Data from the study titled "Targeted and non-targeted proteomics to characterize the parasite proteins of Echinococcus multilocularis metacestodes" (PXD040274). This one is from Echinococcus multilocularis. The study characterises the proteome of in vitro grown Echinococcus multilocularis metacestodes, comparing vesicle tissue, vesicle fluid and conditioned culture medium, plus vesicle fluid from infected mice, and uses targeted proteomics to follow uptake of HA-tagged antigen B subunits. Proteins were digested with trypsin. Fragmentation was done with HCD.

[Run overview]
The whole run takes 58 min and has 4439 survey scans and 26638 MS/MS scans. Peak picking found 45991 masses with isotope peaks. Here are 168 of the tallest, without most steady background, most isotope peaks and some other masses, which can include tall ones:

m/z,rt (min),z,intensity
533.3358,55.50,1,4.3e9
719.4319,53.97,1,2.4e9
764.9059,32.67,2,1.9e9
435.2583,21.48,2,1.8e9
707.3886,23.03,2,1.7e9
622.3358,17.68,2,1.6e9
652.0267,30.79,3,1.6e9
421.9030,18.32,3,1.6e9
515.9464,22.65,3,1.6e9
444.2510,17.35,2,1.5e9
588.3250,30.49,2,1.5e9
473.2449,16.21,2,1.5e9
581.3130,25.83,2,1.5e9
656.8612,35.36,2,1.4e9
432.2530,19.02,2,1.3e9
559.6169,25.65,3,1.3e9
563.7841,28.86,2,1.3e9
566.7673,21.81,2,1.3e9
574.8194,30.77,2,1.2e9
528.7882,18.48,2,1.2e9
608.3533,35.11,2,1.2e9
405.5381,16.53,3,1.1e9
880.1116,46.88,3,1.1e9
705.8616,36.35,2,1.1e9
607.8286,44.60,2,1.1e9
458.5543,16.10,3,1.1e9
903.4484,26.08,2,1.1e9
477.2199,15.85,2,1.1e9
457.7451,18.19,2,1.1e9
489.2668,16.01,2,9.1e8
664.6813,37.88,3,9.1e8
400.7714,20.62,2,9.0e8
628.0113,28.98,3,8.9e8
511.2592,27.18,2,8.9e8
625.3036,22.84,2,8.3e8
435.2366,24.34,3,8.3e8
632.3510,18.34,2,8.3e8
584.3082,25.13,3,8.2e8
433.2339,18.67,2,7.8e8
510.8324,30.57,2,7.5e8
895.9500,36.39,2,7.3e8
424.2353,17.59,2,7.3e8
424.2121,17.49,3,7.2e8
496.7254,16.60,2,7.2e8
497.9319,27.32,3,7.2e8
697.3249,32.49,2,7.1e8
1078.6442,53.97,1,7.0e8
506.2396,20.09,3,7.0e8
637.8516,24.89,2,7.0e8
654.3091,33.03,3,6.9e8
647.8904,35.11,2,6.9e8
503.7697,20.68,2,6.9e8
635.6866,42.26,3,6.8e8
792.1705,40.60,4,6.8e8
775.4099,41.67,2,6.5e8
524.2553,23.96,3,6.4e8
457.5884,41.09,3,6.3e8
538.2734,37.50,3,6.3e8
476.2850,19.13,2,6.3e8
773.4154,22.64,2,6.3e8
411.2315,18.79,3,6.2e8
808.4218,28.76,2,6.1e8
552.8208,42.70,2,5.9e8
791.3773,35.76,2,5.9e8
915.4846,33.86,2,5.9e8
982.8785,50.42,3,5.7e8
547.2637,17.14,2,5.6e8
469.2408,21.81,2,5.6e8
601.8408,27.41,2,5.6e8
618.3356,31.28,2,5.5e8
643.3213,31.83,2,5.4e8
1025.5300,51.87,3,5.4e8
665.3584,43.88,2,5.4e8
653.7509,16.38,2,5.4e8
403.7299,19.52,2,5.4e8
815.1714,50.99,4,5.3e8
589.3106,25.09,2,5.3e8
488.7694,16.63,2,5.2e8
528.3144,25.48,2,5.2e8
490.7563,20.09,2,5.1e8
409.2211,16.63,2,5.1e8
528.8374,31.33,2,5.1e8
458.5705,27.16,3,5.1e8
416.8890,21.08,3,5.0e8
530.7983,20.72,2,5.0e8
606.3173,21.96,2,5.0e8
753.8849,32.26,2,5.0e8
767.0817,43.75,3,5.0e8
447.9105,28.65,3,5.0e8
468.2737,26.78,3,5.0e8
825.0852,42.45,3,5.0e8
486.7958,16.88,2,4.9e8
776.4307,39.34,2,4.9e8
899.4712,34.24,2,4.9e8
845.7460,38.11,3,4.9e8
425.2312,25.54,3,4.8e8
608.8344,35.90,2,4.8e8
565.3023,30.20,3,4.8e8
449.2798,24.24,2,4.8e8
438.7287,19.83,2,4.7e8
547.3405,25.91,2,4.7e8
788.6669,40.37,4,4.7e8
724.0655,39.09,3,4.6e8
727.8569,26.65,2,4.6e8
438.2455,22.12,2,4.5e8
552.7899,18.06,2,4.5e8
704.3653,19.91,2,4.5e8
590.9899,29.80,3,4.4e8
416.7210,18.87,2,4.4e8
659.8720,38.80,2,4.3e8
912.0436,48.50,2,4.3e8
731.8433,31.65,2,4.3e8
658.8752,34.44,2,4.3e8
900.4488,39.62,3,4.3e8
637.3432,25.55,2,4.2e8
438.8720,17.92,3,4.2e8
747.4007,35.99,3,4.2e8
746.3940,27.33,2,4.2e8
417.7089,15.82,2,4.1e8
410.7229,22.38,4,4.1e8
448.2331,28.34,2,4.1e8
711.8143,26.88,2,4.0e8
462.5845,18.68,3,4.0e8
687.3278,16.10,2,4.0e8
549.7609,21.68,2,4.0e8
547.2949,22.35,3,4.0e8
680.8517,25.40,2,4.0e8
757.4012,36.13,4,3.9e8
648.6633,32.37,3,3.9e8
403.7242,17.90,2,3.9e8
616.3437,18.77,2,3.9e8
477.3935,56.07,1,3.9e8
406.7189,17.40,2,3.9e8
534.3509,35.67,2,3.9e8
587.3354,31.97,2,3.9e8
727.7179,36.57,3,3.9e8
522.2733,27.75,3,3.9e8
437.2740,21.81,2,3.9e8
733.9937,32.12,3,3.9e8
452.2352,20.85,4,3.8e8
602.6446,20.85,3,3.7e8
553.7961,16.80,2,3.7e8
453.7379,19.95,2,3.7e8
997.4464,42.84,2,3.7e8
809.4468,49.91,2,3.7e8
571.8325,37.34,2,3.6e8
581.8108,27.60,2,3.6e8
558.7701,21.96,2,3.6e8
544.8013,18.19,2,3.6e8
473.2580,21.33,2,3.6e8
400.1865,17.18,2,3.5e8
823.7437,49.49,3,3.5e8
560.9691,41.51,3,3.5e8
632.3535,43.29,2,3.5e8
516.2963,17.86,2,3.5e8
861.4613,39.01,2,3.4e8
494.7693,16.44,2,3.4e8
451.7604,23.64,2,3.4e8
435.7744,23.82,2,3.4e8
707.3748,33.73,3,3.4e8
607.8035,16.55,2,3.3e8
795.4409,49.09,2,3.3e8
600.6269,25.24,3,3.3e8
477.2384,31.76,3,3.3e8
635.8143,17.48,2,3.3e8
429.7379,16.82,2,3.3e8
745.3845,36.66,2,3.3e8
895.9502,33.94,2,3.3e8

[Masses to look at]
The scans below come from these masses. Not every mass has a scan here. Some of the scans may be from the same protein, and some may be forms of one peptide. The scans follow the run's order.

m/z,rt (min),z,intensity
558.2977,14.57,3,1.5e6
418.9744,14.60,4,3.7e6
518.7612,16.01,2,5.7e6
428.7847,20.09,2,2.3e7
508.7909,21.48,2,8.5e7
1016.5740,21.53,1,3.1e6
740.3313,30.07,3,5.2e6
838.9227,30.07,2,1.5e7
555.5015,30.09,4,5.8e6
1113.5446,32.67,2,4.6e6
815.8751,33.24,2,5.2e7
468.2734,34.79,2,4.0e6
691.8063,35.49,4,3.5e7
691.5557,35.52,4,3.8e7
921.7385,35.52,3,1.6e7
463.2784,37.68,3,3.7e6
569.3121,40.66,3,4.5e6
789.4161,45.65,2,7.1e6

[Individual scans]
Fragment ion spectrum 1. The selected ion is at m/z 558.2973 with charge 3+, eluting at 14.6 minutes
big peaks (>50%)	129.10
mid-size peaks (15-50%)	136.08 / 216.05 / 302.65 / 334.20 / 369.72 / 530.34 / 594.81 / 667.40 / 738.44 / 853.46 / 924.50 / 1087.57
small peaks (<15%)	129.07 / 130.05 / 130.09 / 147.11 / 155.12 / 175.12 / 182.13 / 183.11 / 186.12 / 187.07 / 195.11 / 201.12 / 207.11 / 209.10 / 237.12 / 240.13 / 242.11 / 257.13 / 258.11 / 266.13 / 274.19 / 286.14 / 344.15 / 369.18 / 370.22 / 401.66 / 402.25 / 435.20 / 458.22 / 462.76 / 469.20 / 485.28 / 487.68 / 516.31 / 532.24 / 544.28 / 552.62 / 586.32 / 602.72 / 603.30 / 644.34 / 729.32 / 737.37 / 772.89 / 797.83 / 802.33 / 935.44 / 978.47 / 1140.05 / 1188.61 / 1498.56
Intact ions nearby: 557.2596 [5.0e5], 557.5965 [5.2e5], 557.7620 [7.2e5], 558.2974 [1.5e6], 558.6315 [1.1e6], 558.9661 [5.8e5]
Peak annotations: 175.12 [y1], 274.19 [y2], 402.25 [y3], 530.34 [y4], 667.40 [y5], 334.20 [y5²⁺], 738.44 [y6], 369.72 [y6²⁺], 853.46 [y7], 924.50 [y8], 462.76 [y8²⁺], 1087.57 [y9], 544.28 [y9²⁺], 1188.61 [y10], 594.81 [y10²⁺], 644.34 [y11²⁺], 737.37 [y13²⁺], 772.89 [y14²⁺], 485.28 [b5], 586.32 [b6], 935.44 [b9], 182.13 [b2-H2O], 183.11 [b2-NH3], 240.13 [b3-NH3], 369.18 [b4-NH3], 552.62 [precursor-NH3³⁺], 129.07 [AG internal], 187.07 [GE internal], 201.12 [VT internal], 209.10 [AH internal], 258.11 [AGE internal], 286.14 [GEV internal], 136.08 [Y immonium]
Peptide: KAGEVTYADAHKQVR (0.99)
Source protein: Splicing factor arginine:serine rich 4 (EmuJ_000195500, A0A087W0U9)

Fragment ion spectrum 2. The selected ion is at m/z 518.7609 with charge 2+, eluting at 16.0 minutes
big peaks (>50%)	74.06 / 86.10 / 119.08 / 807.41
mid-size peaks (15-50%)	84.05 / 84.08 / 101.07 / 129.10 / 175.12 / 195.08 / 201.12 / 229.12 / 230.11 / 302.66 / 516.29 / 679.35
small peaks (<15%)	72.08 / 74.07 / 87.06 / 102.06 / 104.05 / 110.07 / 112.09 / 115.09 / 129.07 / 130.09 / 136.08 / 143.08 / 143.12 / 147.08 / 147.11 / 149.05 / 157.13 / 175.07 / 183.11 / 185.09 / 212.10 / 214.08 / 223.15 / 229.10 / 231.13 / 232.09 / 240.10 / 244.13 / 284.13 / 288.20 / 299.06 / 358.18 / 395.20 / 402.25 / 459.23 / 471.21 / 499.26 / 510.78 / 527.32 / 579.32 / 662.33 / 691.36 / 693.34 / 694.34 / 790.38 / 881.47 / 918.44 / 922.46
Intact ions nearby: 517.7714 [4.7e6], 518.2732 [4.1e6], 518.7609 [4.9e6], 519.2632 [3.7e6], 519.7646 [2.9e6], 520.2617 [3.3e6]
Peak annotations: 175.12 [y1], 288.20 [y2], 402.25 [y3], 516.29 [y4], 679.35 [y5], 807.41 [y6], 230.11 [b2], 358.18 [b3], 499.26 [y4-NH3], 662.33 [y5-NH3], 790.38 [y6-NH3], 918.44 [y7-NH3], 212.10 [b2-H2O], 74.06 [a1], 229.10 [NN internal], 84.05 [Q-NH3 immonium], 86.10 [L/I immonium], 87.06 [N immonium], 101.07 [Q immonium], 112.09 [R-NH3 immonium], 136.08 [Y immonium]
Peptide: TQQYNNLR (0.99)
Source protein: Cyclin dependent kinase 10 (EmuJ_000724700, A0A068YBL3)

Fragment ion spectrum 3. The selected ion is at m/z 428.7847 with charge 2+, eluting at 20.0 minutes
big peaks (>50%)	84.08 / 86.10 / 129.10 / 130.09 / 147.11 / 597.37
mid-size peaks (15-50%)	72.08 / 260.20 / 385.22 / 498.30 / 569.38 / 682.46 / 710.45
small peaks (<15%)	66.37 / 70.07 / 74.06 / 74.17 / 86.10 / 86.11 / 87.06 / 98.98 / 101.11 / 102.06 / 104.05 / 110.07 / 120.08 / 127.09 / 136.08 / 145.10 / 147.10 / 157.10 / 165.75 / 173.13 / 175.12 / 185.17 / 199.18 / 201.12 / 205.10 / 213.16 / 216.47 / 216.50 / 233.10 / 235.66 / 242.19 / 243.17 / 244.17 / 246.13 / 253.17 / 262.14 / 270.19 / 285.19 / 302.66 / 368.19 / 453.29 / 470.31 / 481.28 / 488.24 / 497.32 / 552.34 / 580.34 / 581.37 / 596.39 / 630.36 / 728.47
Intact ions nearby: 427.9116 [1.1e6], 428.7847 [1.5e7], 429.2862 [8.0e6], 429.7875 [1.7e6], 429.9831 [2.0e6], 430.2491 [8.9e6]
Peak annotations: 147.11 [y1], 260.20 [y2], 270.19 [b2], 385.22 [b3], 498.30 [b4], 597.37 [b5], 710.45 [b6], 129.10 [y1-H2O], 130.09 [y1-NH3], 242.19 [y2-H2O], 243.17 [y2-NH3], 253.17 [b2-NH3], 368.19 [b3-NH3], 481.28 [b4-NH3], 580.34 [b5-NH3], 470.31 [a4], 569.38 [a5], 682.46 [a6], 185.17 [IV-CO internal], 213.16 [IV internal], 72.08 [V immonium], 84.08 [K-NH3 immonium], 86.10 [L/I immonium], 101.11 [K immonium]
Peptide: LRDIVLK (0.90)
Source protein: Splicing factor arginine:serine rich 4 (EmuJ_000195500, A0A087W0U9)

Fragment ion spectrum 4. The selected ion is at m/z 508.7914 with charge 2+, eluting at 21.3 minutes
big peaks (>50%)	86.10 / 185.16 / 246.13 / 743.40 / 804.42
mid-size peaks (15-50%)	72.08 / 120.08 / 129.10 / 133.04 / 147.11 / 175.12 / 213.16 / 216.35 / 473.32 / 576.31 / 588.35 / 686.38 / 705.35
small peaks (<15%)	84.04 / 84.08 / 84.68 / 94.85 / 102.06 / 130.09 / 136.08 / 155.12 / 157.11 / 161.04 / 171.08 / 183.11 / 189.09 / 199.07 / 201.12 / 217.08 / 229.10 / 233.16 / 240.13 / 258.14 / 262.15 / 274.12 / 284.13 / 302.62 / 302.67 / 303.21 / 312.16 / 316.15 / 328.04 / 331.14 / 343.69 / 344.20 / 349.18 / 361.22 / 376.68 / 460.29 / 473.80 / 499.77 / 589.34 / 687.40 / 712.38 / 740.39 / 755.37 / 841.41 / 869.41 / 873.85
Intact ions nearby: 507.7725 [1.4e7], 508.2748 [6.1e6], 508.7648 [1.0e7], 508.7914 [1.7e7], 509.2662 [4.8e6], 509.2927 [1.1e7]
Peak annotations: 175.12 [y1], 262.15 [y2], 349.18 [y3], 576.31 [y5], 705.35 [y6], 804.42 [y7], 213.16 [b2], 157.11 [y1-H2O], 185.16 [a2], 72.08 [V immonium], 84.04 [E-H2O immonium], 86.10 [L/I immonium], 102.06 [E immonium]
Peptide: VIVENLSSR (0.99)
Source protein: Splicing factor arginine:serine rich 4 (EmuJ_000195500, A0A087W0U9)

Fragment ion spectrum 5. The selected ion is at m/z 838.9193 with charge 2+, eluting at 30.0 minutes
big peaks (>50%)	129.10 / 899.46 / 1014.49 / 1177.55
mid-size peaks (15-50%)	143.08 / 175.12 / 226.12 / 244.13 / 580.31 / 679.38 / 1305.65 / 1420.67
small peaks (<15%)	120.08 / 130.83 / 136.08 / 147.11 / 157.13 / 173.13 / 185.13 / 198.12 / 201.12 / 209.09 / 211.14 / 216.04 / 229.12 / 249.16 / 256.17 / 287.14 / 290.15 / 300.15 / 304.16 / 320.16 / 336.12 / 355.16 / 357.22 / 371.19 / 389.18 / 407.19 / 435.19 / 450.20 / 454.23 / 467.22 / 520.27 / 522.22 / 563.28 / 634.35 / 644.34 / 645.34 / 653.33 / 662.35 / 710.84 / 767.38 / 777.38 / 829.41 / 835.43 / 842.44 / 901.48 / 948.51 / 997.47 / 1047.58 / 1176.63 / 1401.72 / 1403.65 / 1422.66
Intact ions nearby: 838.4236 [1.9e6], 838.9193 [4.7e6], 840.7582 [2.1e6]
Peak annotations: 175.12 [y1], 304.16 [y2], 467.22 [y3], 580.31 [y4], 679.38 [y5], 842.44 [y6], 899.46 [y7], 1014.49 [y8], 1177.55 [y9], 1305.65 [y10], 653.33 [y10²⁺], 1420.67 [y11], 710.84 [y11²⁺], 767.38 [y12²⁺], 143.08 [b2], 256.17 [b3], 371.19 [b4], 662.35 [b6], 777.38 [b7], 997.47 [b9], 287.14 [y2-NH3], 450.20 [y3-NH3], 563.28 [y4-NH3], 1403.65 [y11-NH3], 644.34 [b6-H2O], 634.35 [a6], 829.41 [precursor-H2O²⁺], 157.13 [AI-CO internal], 185.13 [AI internal], 201.12 [ID-CO internal], 229.12 [ID internal], 244.13 [DK internal], 300.15 [AID internal], 320.16 [GYV internal], 336.12 [YDG internal], 357.22 [IDK internal], 407.19 [DKY internal], 435.19 [DGYV internal], 520.27 [IDKY internal], 522.22 [DKYD internal], 136.08 [Y immonium]
Peptide: AAIDKYDGYVLYER via the M+1 peak (0.99)
Source protein: Splicing factor arginine:serine rich 4 (EmuJ_000195500, A0A087W0U9)

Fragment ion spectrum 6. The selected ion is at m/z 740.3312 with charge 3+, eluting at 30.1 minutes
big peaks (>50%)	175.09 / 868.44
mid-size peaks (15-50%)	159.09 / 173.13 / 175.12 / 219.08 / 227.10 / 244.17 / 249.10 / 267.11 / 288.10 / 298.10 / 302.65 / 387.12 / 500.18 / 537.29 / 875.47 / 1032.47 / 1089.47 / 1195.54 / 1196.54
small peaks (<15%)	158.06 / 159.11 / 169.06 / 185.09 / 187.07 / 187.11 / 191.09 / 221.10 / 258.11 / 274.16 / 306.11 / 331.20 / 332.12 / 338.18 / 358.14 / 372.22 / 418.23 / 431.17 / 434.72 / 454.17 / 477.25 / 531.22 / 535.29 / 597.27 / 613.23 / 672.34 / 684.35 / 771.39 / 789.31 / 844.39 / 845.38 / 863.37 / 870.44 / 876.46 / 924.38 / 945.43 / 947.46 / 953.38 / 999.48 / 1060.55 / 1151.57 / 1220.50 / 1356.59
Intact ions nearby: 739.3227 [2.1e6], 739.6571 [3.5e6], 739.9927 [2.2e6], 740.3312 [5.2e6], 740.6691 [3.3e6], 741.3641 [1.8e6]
Peak annotations: 175.12 [y1], 537.29 [y4], 684.35 [y5], 771.39 [y6], 868.44 [y7], 434.72 [y7²⁺], 999.48 [y8], 267.11 [b2], 477.25 [b4], 863.37 [b7], 1089.47 [b9], 1220.50 [b10], 249.10 [b2-H2O], 358.14 [PEM internal], 597.27 [PLPC(cam)E internal], 613.23 [PC(cam)EPE internal]
Peptide: EHPLPC(cam)EPEMMPSFPQHR (0.99)
Source protein: Cyclin dependent kinase 10 (EmuJ_000724700, A0A068YBL3)

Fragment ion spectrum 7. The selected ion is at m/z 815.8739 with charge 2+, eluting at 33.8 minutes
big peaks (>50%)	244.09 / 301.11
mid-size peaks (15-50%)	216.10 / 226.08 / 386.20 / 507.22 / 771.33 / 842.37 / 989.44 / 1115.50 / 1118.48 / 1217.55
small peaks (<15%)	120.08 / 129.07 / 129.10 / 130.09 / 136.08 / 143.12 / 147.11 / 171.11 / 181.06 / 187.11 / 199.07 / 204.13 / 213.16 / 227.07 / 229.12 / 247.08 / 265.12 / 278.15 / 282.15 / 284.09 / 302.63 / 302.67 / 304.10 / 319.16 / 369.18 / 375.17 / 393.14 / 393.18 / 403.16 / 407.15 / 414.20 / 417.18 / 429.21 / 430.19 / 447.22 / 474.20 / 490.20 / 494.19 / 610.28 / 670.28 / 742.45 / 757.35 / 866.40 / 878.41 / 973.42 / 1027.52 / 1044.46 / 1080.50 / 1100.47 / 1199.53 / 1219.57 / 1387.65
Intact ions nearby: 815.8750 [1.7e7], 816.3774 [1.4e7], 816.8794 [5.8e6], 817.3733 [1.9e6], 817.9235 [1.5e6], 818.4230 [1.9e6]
Peak annotations: 147.11 [y1], 278.15 [y2], 393.18 [y3], 507.22 [y4], 670.28 [y5], 771.33 [y6], 842.37 [y7], 989.44 [y8], 1118.48 [y9], 1217.55 [y10], 1387.65 [y12], 244.09 [b2], 301.11 [b3], 414.20 [b4], 129.10 [y1-H2O], 130.09 [y1-NH3], 375.17 [y3-H2O], 490.20 [y4-NH3], 1100.47 [y9-H2O], 1199.53 [y10-H2O], 226.08 [b2-H2O], 227.07 [b2-NH3], 284.09 [b3-NH3], 216.10 [a2], 386.20 [a4], 213.16 [IV internal], 229.12 [VE internal], 247.08 [DM internal], 265.12 [TY internal], 393.14 [YND internal], 494.19 [TYND internal], 120.08 [F immonium], 136.08 [Y immonium]
Peptide: NEGIVEFATYNDMK (0.99)
Source protein: Splicing factor arginine:serine rich 4 (EmuJ_000195500, A0A087W0U9)
Probable second peptide in the scan: IGMDVAASEFYQDGK (2+, m/z 815.87): 171.11 [b2], 204.13 [y2], 319.16 [y3], 417.18 [b4], 447.22 [y4], 610.28 [y5], 757.35 [y6], 973.42 [y8], 1044.46 [y9], 1115.50 [y10]

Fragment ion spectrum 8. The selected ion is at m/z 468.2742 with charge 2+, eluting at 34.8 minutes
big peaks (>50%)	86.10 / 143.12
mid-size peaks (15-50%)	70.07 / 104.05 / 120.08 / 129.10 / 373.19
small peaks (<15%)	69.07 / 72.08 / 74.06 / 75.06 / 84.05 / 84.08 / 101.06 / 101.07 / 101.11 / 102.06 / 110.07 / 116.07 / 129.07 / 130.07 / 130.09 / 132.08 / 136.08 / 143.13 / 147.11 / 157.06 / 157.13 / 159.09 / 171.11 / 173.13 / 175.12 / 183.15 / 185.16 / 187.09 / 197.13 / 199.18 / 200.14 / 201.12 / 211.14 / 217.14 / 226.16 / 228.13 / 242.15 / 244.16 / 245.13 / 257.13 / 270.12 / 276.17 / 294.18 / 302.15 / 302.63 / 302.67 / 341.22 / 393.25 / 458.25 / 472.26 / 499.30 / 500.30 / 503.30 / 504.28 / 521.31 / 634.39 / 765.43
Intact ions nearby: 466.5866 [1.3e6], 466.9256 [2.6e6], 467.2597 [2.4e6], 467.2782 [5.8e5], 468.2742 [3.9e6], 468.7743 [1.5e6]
Peak annotations: 147.11 [y1], 294.18 [y2], 393.25 [y3], 521.31 [y4], 634.39 [y5], 765.43 [y6], 171.11 [b2], 302.15 [b3], 129.10 [y1-H2O], 130.09 [y1-NH3], 276.17 [y2-H2O], 503.30 [y4-H2O], 504.28 [y4-NH3], 143.12 [a2], 200.14 [QV-CO internal], 217.14 [IM-CO internal], 228.13 [QV internal], 242.15 [LQ internal], 245.13 [IM internal], 341.22 [LQV internal], 373.19 [MLQ internal], 472.26 [MLQV internal], 72.08 [V immonium], 84.05 [Q-NH3 immonium], 84.08 [K-NH3 immonium], 86.10 [L/I immonium], 101.07 [Q immonium], 101.11 [K immonium], 104.05 [M immonium], 120.08 [F immonium]
Peptide: GIMLQVFK (0.99)
Source protein: Cyclin dependent kinase 10 (EmuJ_000724700, A0A068YBL3)

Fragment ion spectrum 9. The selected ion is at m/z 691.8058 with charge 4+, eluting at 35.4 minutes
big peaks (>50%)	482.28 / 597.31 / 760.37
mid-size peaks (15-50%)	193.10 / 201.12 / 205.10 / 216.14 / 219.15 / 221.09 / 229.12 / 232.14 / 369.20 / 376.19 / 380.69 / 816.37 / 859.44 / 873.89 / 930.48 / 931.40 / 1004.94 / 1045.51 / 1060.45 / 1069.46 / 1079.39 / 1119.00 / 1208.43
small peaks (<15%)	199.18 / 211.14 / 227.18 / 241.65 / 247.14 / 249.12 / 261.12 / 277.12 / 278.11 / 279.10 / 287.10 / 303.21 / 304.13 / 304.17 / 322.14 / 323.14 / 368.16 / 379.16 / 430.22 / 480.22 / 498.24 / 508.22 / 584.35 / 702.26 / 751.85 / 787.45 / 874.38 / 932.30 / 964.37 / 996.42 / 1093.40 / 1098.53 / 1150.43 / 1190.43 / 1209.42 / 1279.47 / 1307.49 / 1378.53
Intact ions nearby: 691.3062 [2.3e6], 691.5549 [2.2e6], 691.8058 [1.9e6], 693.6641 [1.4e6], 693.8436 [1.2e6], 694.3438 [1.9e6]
Peak annotations: 232.14 [y2], 369.20 [y3], 482.28 [y4], 241.65 [y4²⁺], 597.31 [y5], 760.37 [y6], 380.69 [y6²⁺], 859.44 [y7], 430.22 [y7²⁺], 930.48 [y8], 1045.51 [y9], 751.85 [y13²⁺], 816.37 [y14²⁺], 873.89 [y15²⁺], 931.40 [y16²⁺], 1004.94 [y17²⁺], 1069.46 [y18²⁺], 1119.00 [y19²⁺], 322.14 [b3], 379.16 [b4], 996.42 [y17-NH3²⁺], 1060.45 [y18-H2O²⁺], 304.13 [b3-H2O], 508.22 [b5-H2O], 193.10 [GY-CO internal], 201.12 [VE-CO internal], 205.10 [GF internal], 219.15 [FV-CO internal], 221.09 [GY internal], 229.12 [VE internal], 247.14 [FV internal], 249.12 [EF-CO internal], 277.12 [EF internal], 278.11 [GYG internal], 279.10 [YD internal], 304.17 [GFV internal], 368.16 [YGF internal], 376.19 [FVE internal]
Peptide: TGYGFVEFDDERDADDAVYDLHGR via the M+2 peak (0.99)
Source protein: Splicing factor arginine:serine rich 4 (EmuJ_000195500, A0A087W0U9)

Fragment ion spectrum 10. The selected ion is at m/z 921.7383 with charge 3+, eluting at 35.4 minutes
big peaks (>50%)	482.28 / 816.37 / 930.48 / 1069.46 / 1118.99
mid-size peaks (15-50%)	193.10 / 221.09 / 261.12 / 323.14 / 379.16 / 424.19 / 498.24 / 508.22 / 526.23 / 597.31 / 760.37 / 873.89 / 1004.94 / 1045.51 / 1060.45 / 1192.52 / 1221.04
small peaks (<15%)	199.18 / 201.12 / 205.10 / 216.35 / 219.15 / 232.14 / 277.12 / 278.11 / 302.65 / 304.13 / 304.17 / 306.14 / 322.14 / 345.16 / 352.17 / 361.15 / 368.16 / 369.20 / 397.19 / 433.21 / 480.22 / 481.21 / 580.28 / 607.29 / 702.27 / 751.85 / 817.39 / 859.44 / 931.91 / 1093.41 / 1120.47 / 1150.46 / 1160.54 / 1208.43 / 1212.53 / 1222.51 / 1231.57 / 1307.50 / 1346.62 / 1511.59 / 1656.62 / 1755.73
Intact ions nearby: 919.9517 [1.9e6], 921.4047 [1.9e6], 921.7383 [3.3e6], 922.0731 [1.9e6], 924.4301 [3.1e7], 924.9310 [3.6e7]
Peak annotations: 232.14 [y2], 369.20 [y3], 482.28 [y4], 597.31 [y5], 760.37 [y6], 859.44 [y7], 930.48 [y8], 1045.51 [y9], 1160.54 [y10], 1231.57 [y11], 751.85 [y13²⁺], 816.37 [y14²⁺], 873.89 [y15²⁺], 1004.94 [y17²⁺], 1069.46 [y18²⁺], 1118.99 [y19²⁺], 1192.52 [y20²⁺], 1221.04 [y21²⁺], 322.14 [b3], 379.16 [b4], 526.23 [b5], 352.17 [y3-NH3], 580.28 [y5-NH3], 1060.45 [y18-H2O²⁺], 1212.53 [y21-NH3²⁺], 304.13 [b3-H2O], 361.15 [b4-H2O], 508.22 [b5-H2O], 607.29 [b6-H2O], 498.24 [a5], 193.10 [GY-CO internal], 205.10 [GF internal], 221.09 [GY internal], 277.12 [EF internal], 278.11 [GYG internal], 304.17 [GFV internal], 368.16 [YGF internal], 433.21 [GFVE internal]
Peptide: TGYGFVEFDDERDADDAVYDLHGR via the M+1 peak (0.99)
Source protein: Splicing factor arginine:serine rich 4 (EmuJ_000195500, A0A087W0U9)

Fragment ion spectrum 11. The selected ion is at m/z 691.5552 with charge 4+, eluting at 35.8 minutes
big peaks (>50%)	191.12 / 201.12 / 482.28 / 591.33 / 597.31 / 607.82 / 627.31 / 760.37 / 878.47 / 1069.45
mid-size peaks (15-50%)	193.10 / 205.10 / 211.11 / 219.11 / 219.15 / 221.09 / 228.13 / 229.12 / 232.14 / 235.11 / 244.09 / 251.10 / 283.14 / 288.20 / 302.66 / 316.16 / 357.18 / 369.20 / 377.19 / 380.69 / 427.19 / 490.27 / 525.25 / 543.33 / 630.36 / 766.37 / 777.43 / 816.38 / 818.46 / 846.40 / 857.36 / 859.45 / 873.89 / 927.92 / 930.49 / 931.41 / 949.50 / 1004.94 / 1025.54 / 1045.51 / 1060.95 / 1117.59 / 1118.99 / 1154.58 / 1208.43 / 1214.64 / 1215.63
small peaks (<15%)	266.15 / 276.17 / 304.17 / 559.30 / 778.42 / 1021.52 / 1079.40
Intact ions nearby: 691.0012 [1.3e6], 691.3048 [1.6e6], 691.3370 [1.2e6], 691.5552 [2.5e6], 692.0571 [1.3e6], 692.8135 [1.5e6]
Peak annotations: 232.14 [y2], 369.20 [y3], 482.28 [y4], 597.31 [y5], 760.37 [y6], 380.69 [y6²⁺], 859.45 [y7], 930.49 [y8], 1045.51 [y9], 816.38 [y14²⁺], 873.89 [y15²⁺], 931.41 [y16²⁺], 1004.94 [y17²⁺], 1069.45 [y18²⁺], 1118.99 [y19²⁺], 1060.95 [y18-NH3²⁺], 304.17 [GFV internal]
Peptide: TGYGFVEFDDERDADDAVYDLHGR via the M+1 peak (0.99)
Source protein: Splicing factor arginine:serine rich 4 (EmuJ_000195500, A0A087W0U9)

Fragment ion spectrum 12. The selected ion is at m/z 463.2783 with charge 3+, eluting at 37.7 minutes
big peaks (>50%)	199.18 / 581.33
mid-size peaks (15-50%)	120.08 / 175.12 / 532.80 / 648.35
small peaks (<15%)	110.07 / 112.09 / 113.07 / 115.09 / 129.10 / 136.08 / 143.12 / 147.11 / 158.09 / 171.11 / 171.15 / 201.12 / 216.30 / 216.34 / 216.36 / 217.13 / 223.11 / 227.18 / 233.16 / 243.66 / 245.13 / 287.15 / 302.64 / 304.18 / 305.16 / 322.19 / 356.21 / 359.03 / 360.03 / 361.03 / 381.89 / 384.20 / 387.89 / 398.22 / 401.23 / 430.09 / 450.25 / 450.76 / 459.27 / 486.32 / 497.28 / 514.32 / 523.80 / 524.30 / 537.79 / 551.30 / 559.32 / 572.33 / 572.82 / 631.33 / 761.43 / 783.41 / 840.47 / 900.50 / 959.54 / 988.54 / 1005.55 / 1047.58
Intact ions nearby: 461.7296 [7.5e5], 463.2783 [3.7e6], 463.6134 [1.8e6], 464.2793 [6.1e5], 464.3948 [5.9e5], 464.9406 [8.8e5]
Peak annotations: 175.12 [y1], 322.19 [y2], 450.25 [y3], 551.30 [y4], 648.35 [y5], 761.43 [y6], 459.27 [y7²⁺], 532.80 [y8²⁺], 581.33 [y9²⁺], 387.89 [y9³⁺], 227.18 [b2], 158.09 [y1-NH3], 304.18 [y2-H2O], 305.16 [y2-NH3], 900.50 [y7-NH3], 450.76 [y7-NH3²⁺], 1047.58 [y8-NH3], 523.80 [y8-H2O²⁺], 572.33 [y9-H2O²⁺], 572.82 [y9-NH3²⁺], 199.18 [a2], 217.13 [PF-CO internal], 245.13 [PF internal], 401.23 [PFR internal], 514.32 [IPFR internal], 112.09 [R-NH3 immonium], 120.08 [F immonium], 524.30 [y8-H2O²⁺+i]
Peptide: LIPFRIPTQFR (0.99)
Source protein: Cyclin dependent kinase 10 (EmuJ_000724700, A0A068YBL3)

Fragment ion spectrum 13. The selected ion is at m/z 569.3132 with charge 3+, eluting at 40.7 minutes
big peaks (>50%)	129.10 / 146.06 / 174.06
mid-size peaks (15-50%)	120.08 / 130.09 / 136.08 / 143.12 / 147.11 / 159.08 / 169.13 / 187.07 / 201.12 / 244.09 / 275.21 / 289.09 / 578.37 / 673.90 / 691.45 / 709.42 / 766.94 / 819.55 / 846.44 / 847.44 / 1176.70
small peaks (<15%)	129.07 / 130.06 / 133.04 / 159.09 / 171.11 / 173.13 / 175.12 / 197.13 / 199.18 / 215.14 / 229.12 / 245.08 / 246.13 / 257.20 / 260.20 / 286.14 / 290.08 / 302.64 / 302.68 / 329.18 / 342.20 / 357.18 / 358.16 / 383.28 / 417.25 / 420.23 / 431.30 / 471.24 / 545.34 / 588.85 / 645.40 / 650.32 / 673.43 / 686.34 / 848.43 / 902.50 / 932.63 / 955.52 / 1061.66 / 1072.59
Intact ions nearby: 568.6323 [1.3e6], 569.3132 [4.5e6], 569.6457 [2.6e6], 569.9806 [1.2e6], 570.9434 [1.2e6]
Peak annotations: 147.11 [y1], 275.21 [y2], 431.30 [y4], 578.37 [y5], 691.45 [y6], 819.55 [y7], 932.63 [y8], 1061.66 [y9], 1176.70 [y10], 588.85 [y10²⁺], 645.40 [y11²⁺], 673.90 [y12²⁺], 709.42 [y13²⁺], 766.94 [y14²⁺], 174.06 [b1], 289.09 [b2], 129.10 [y1-H2O], 130.09 [y1-NH3], 257.20 [y2-H2O], 146.06 [a1], 129.07 [AG internal], 143.12 [GI-CO internal], 159.08 [DA-CO internal], 171.11 [GI internal], 187.07 [DA internal], 201.12 [ID-CO internal], 229.12 [ID internal], 244.09 [DAG internal], 245.08 [DE internal], 286.14 [GID internal], 357.18 [DAGI internal], 358.16 [IDE internal], 417.25 [LFGV internal], 471.24 [IDEL internal], 120.08 [F immonium]
Peptide: (ac)-MDAGIDELKLFGVKK (0.99)
Source protein: Cyclin dependent kinase 10 (EmuJ_000724700, A0A068YBL3)
Probable second peptide in the scan: LLDIEC(cam)IPVTEC(cam)LK (3+, m/z 568.30): 260.20 [y2], 342.20 [b3], 420.23 [y3], 650.32 [y5], 846.44 [y7]

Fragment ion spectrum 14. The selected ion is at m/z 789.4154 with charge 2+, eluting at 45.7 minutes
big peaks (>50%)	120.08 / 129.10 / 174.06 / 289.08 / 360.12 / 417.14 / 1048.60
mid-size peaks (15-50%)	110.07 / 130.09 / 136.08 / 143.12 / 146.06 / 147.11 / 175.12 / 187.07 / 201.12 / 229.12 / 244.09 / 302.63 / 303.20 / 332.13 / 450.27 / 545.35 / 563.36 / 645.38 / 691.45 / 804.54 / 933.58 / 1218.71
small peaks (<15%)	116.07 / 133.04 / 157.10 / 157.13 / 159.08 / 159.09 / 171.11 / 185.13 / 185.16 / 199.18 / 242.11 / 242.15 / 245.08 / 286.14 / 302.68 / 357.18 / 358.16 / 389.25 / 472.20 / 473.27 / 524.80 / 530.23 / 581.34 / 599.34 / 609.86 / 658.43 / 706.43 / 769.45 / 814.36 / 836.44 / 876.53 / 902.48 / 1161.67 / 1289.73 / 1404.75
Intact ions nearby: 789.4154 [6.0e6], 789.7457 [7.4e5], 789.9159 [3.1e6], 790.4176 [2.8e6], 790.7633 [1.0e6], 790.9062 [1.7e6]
Relative to scan 13, the neutral mass is about 128.10 Da lighter. Shared peaks include that scan's b1, b2 and y1. Moved by the same mass: that scan's y4 to 303.20 (y3 here), y5 to 450.27 (y4 here), y6 to 563.36 (y5 here), y7 to 691.45 (y6 here), y8 to 804.54 (y7 here).
Peak annotations: 147.11 [y1], 303.20 [y3], 450.27 [y4], 563.36 [y5], 691.45 [y6], 804.54 [y7], 933.58 [y8], 1048.60 [y9], 524.80 [y9²⁺], 581.34 [y10²⁺], 1218.71 [y11], 609.86 [y11²⁺], 1289.73 [y12], 645.38 [y12²⁺], 174.06 [b1], 289.08 [b2], 360.12 [b3], 417.14 [b4], 530.23 [b5], 129.10 [y1-H2O], 130.09 [y1-NH3], 146.06 [a1], 332.13 [a3], 143.12 [GI-CO internal], 157.10 [GV internal], 159.08 [DA-CO internal], 171.11 [GI internal], 187.07 [DA internal], 201.12 [ID-CO internal], 229.12 [ID internal], 242.15 [AGI internal], 244.09 [DAG internal], 245.08 [DE internal], 286.14 [GID internal], 357.18 [DAGI internal], 389.25 [KLF internal], 120.08 [F immonium]
Peptide: (ac)-MDAGIDELKLFGVK (0.99)
Source protein: Cyclin dependent kinase 10 (EmuJ_000724700, A0A068YBL3)

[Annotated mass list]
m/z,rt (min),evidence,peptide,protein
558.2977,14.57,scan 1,KAGEVTYADAHKQVR,Splicing factor arginine:serine rich 4 (A0A087W0U9)
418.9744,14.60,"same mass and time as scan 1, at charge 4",KAGEVTYADAHKQVR,Splicing factor arginine:serine rich 4 (A0A087W0U9)
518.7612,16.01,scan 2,TQQYNNLR,Cyclin dependent kinase 10 (A0A068YBL3)
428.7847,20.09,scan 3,LRDIVLK,Splicing factor arginine:serine rich 4 (A0A087W0U9)
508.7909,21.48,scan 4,VIVENLSSR,Splicing factor arginine:serine rich 4 (A0A087W0U9)
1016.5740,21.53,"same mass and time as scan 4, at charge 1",VIVENLSSR,Splicing factor arginine:serine rich 4 (A0A087W0U9)
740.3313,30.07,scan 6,EHPLPC(cam)EPEMMPSFPQHR,Cyclin dependent kinase 10 (A0A068YBL3)
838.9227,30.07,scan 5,AAIDKYDGYVLYER via the M+1 peak,Splicing factor arginine:serine rich 4 (A0A087W0U9)
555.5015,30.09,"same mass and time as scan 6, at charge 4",EHPLPC(cam)EPEMMPSFPQHR,Cyclin dependent kinase 10 (A0A068YBL3)
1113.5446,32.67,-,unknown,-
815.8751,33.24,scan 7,NEGIVEFATYNDMK,Splicing factor arginine:serine rich 4 (A0A087W0U9)
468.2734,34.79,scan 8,GIMLQVFK,Cyclin dependent kinase 10 (A0A068YBL3)
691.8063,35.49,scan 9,TGYGFVEFDDERDADDAVYDLHGR via the M+2 peak,Splicing factor arginine:serine rich 4 (A0A087W0U9)
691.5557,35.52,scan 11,TGYGFVEFDDERDADDAVYDLHGR via the M+1 peak,Splicing factor arginine:serine rich 4 (A0A087W0U9)
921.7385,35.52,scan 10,TGYGFVEFDDERDADDAVYDLHGR via the M+1 peak,Splicing factor arginine:serine rich 4 (A0A087W0U9)
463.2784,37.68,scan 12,LIPFRIPTQFR,Cyclin dependent kinase 10 (A0A068YBL3)
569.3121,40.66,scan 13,(ac)-MDAGIDELKLFGVKK,Cyclin dependent kinase 10 (A0A068YBL3)
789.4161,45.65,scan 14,(ac)-MDAGIDELKLFGVK,Cyclin dependent kinase 10 (A0A068YBL3)

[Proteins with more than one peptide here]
- Scans 1, 3, 4, 5, 7, 9, 10 and 11: 6 peptides of Splicing factor arginine:serine rich 4 (EmuJ_000195500, A0A087W0U9). These scans cover residues 28-58, 97-105 and 117-159 of its 353 residues.
- Scans 2, 6, 8, 12, 13 and 14: 6 peptides of Cyclin dependent kinase 10 (EmuJ_000724700, A0A068YBL3). These scans cover residues 1-26, 139-146, 275-282 and 321-338 of its 380 residues.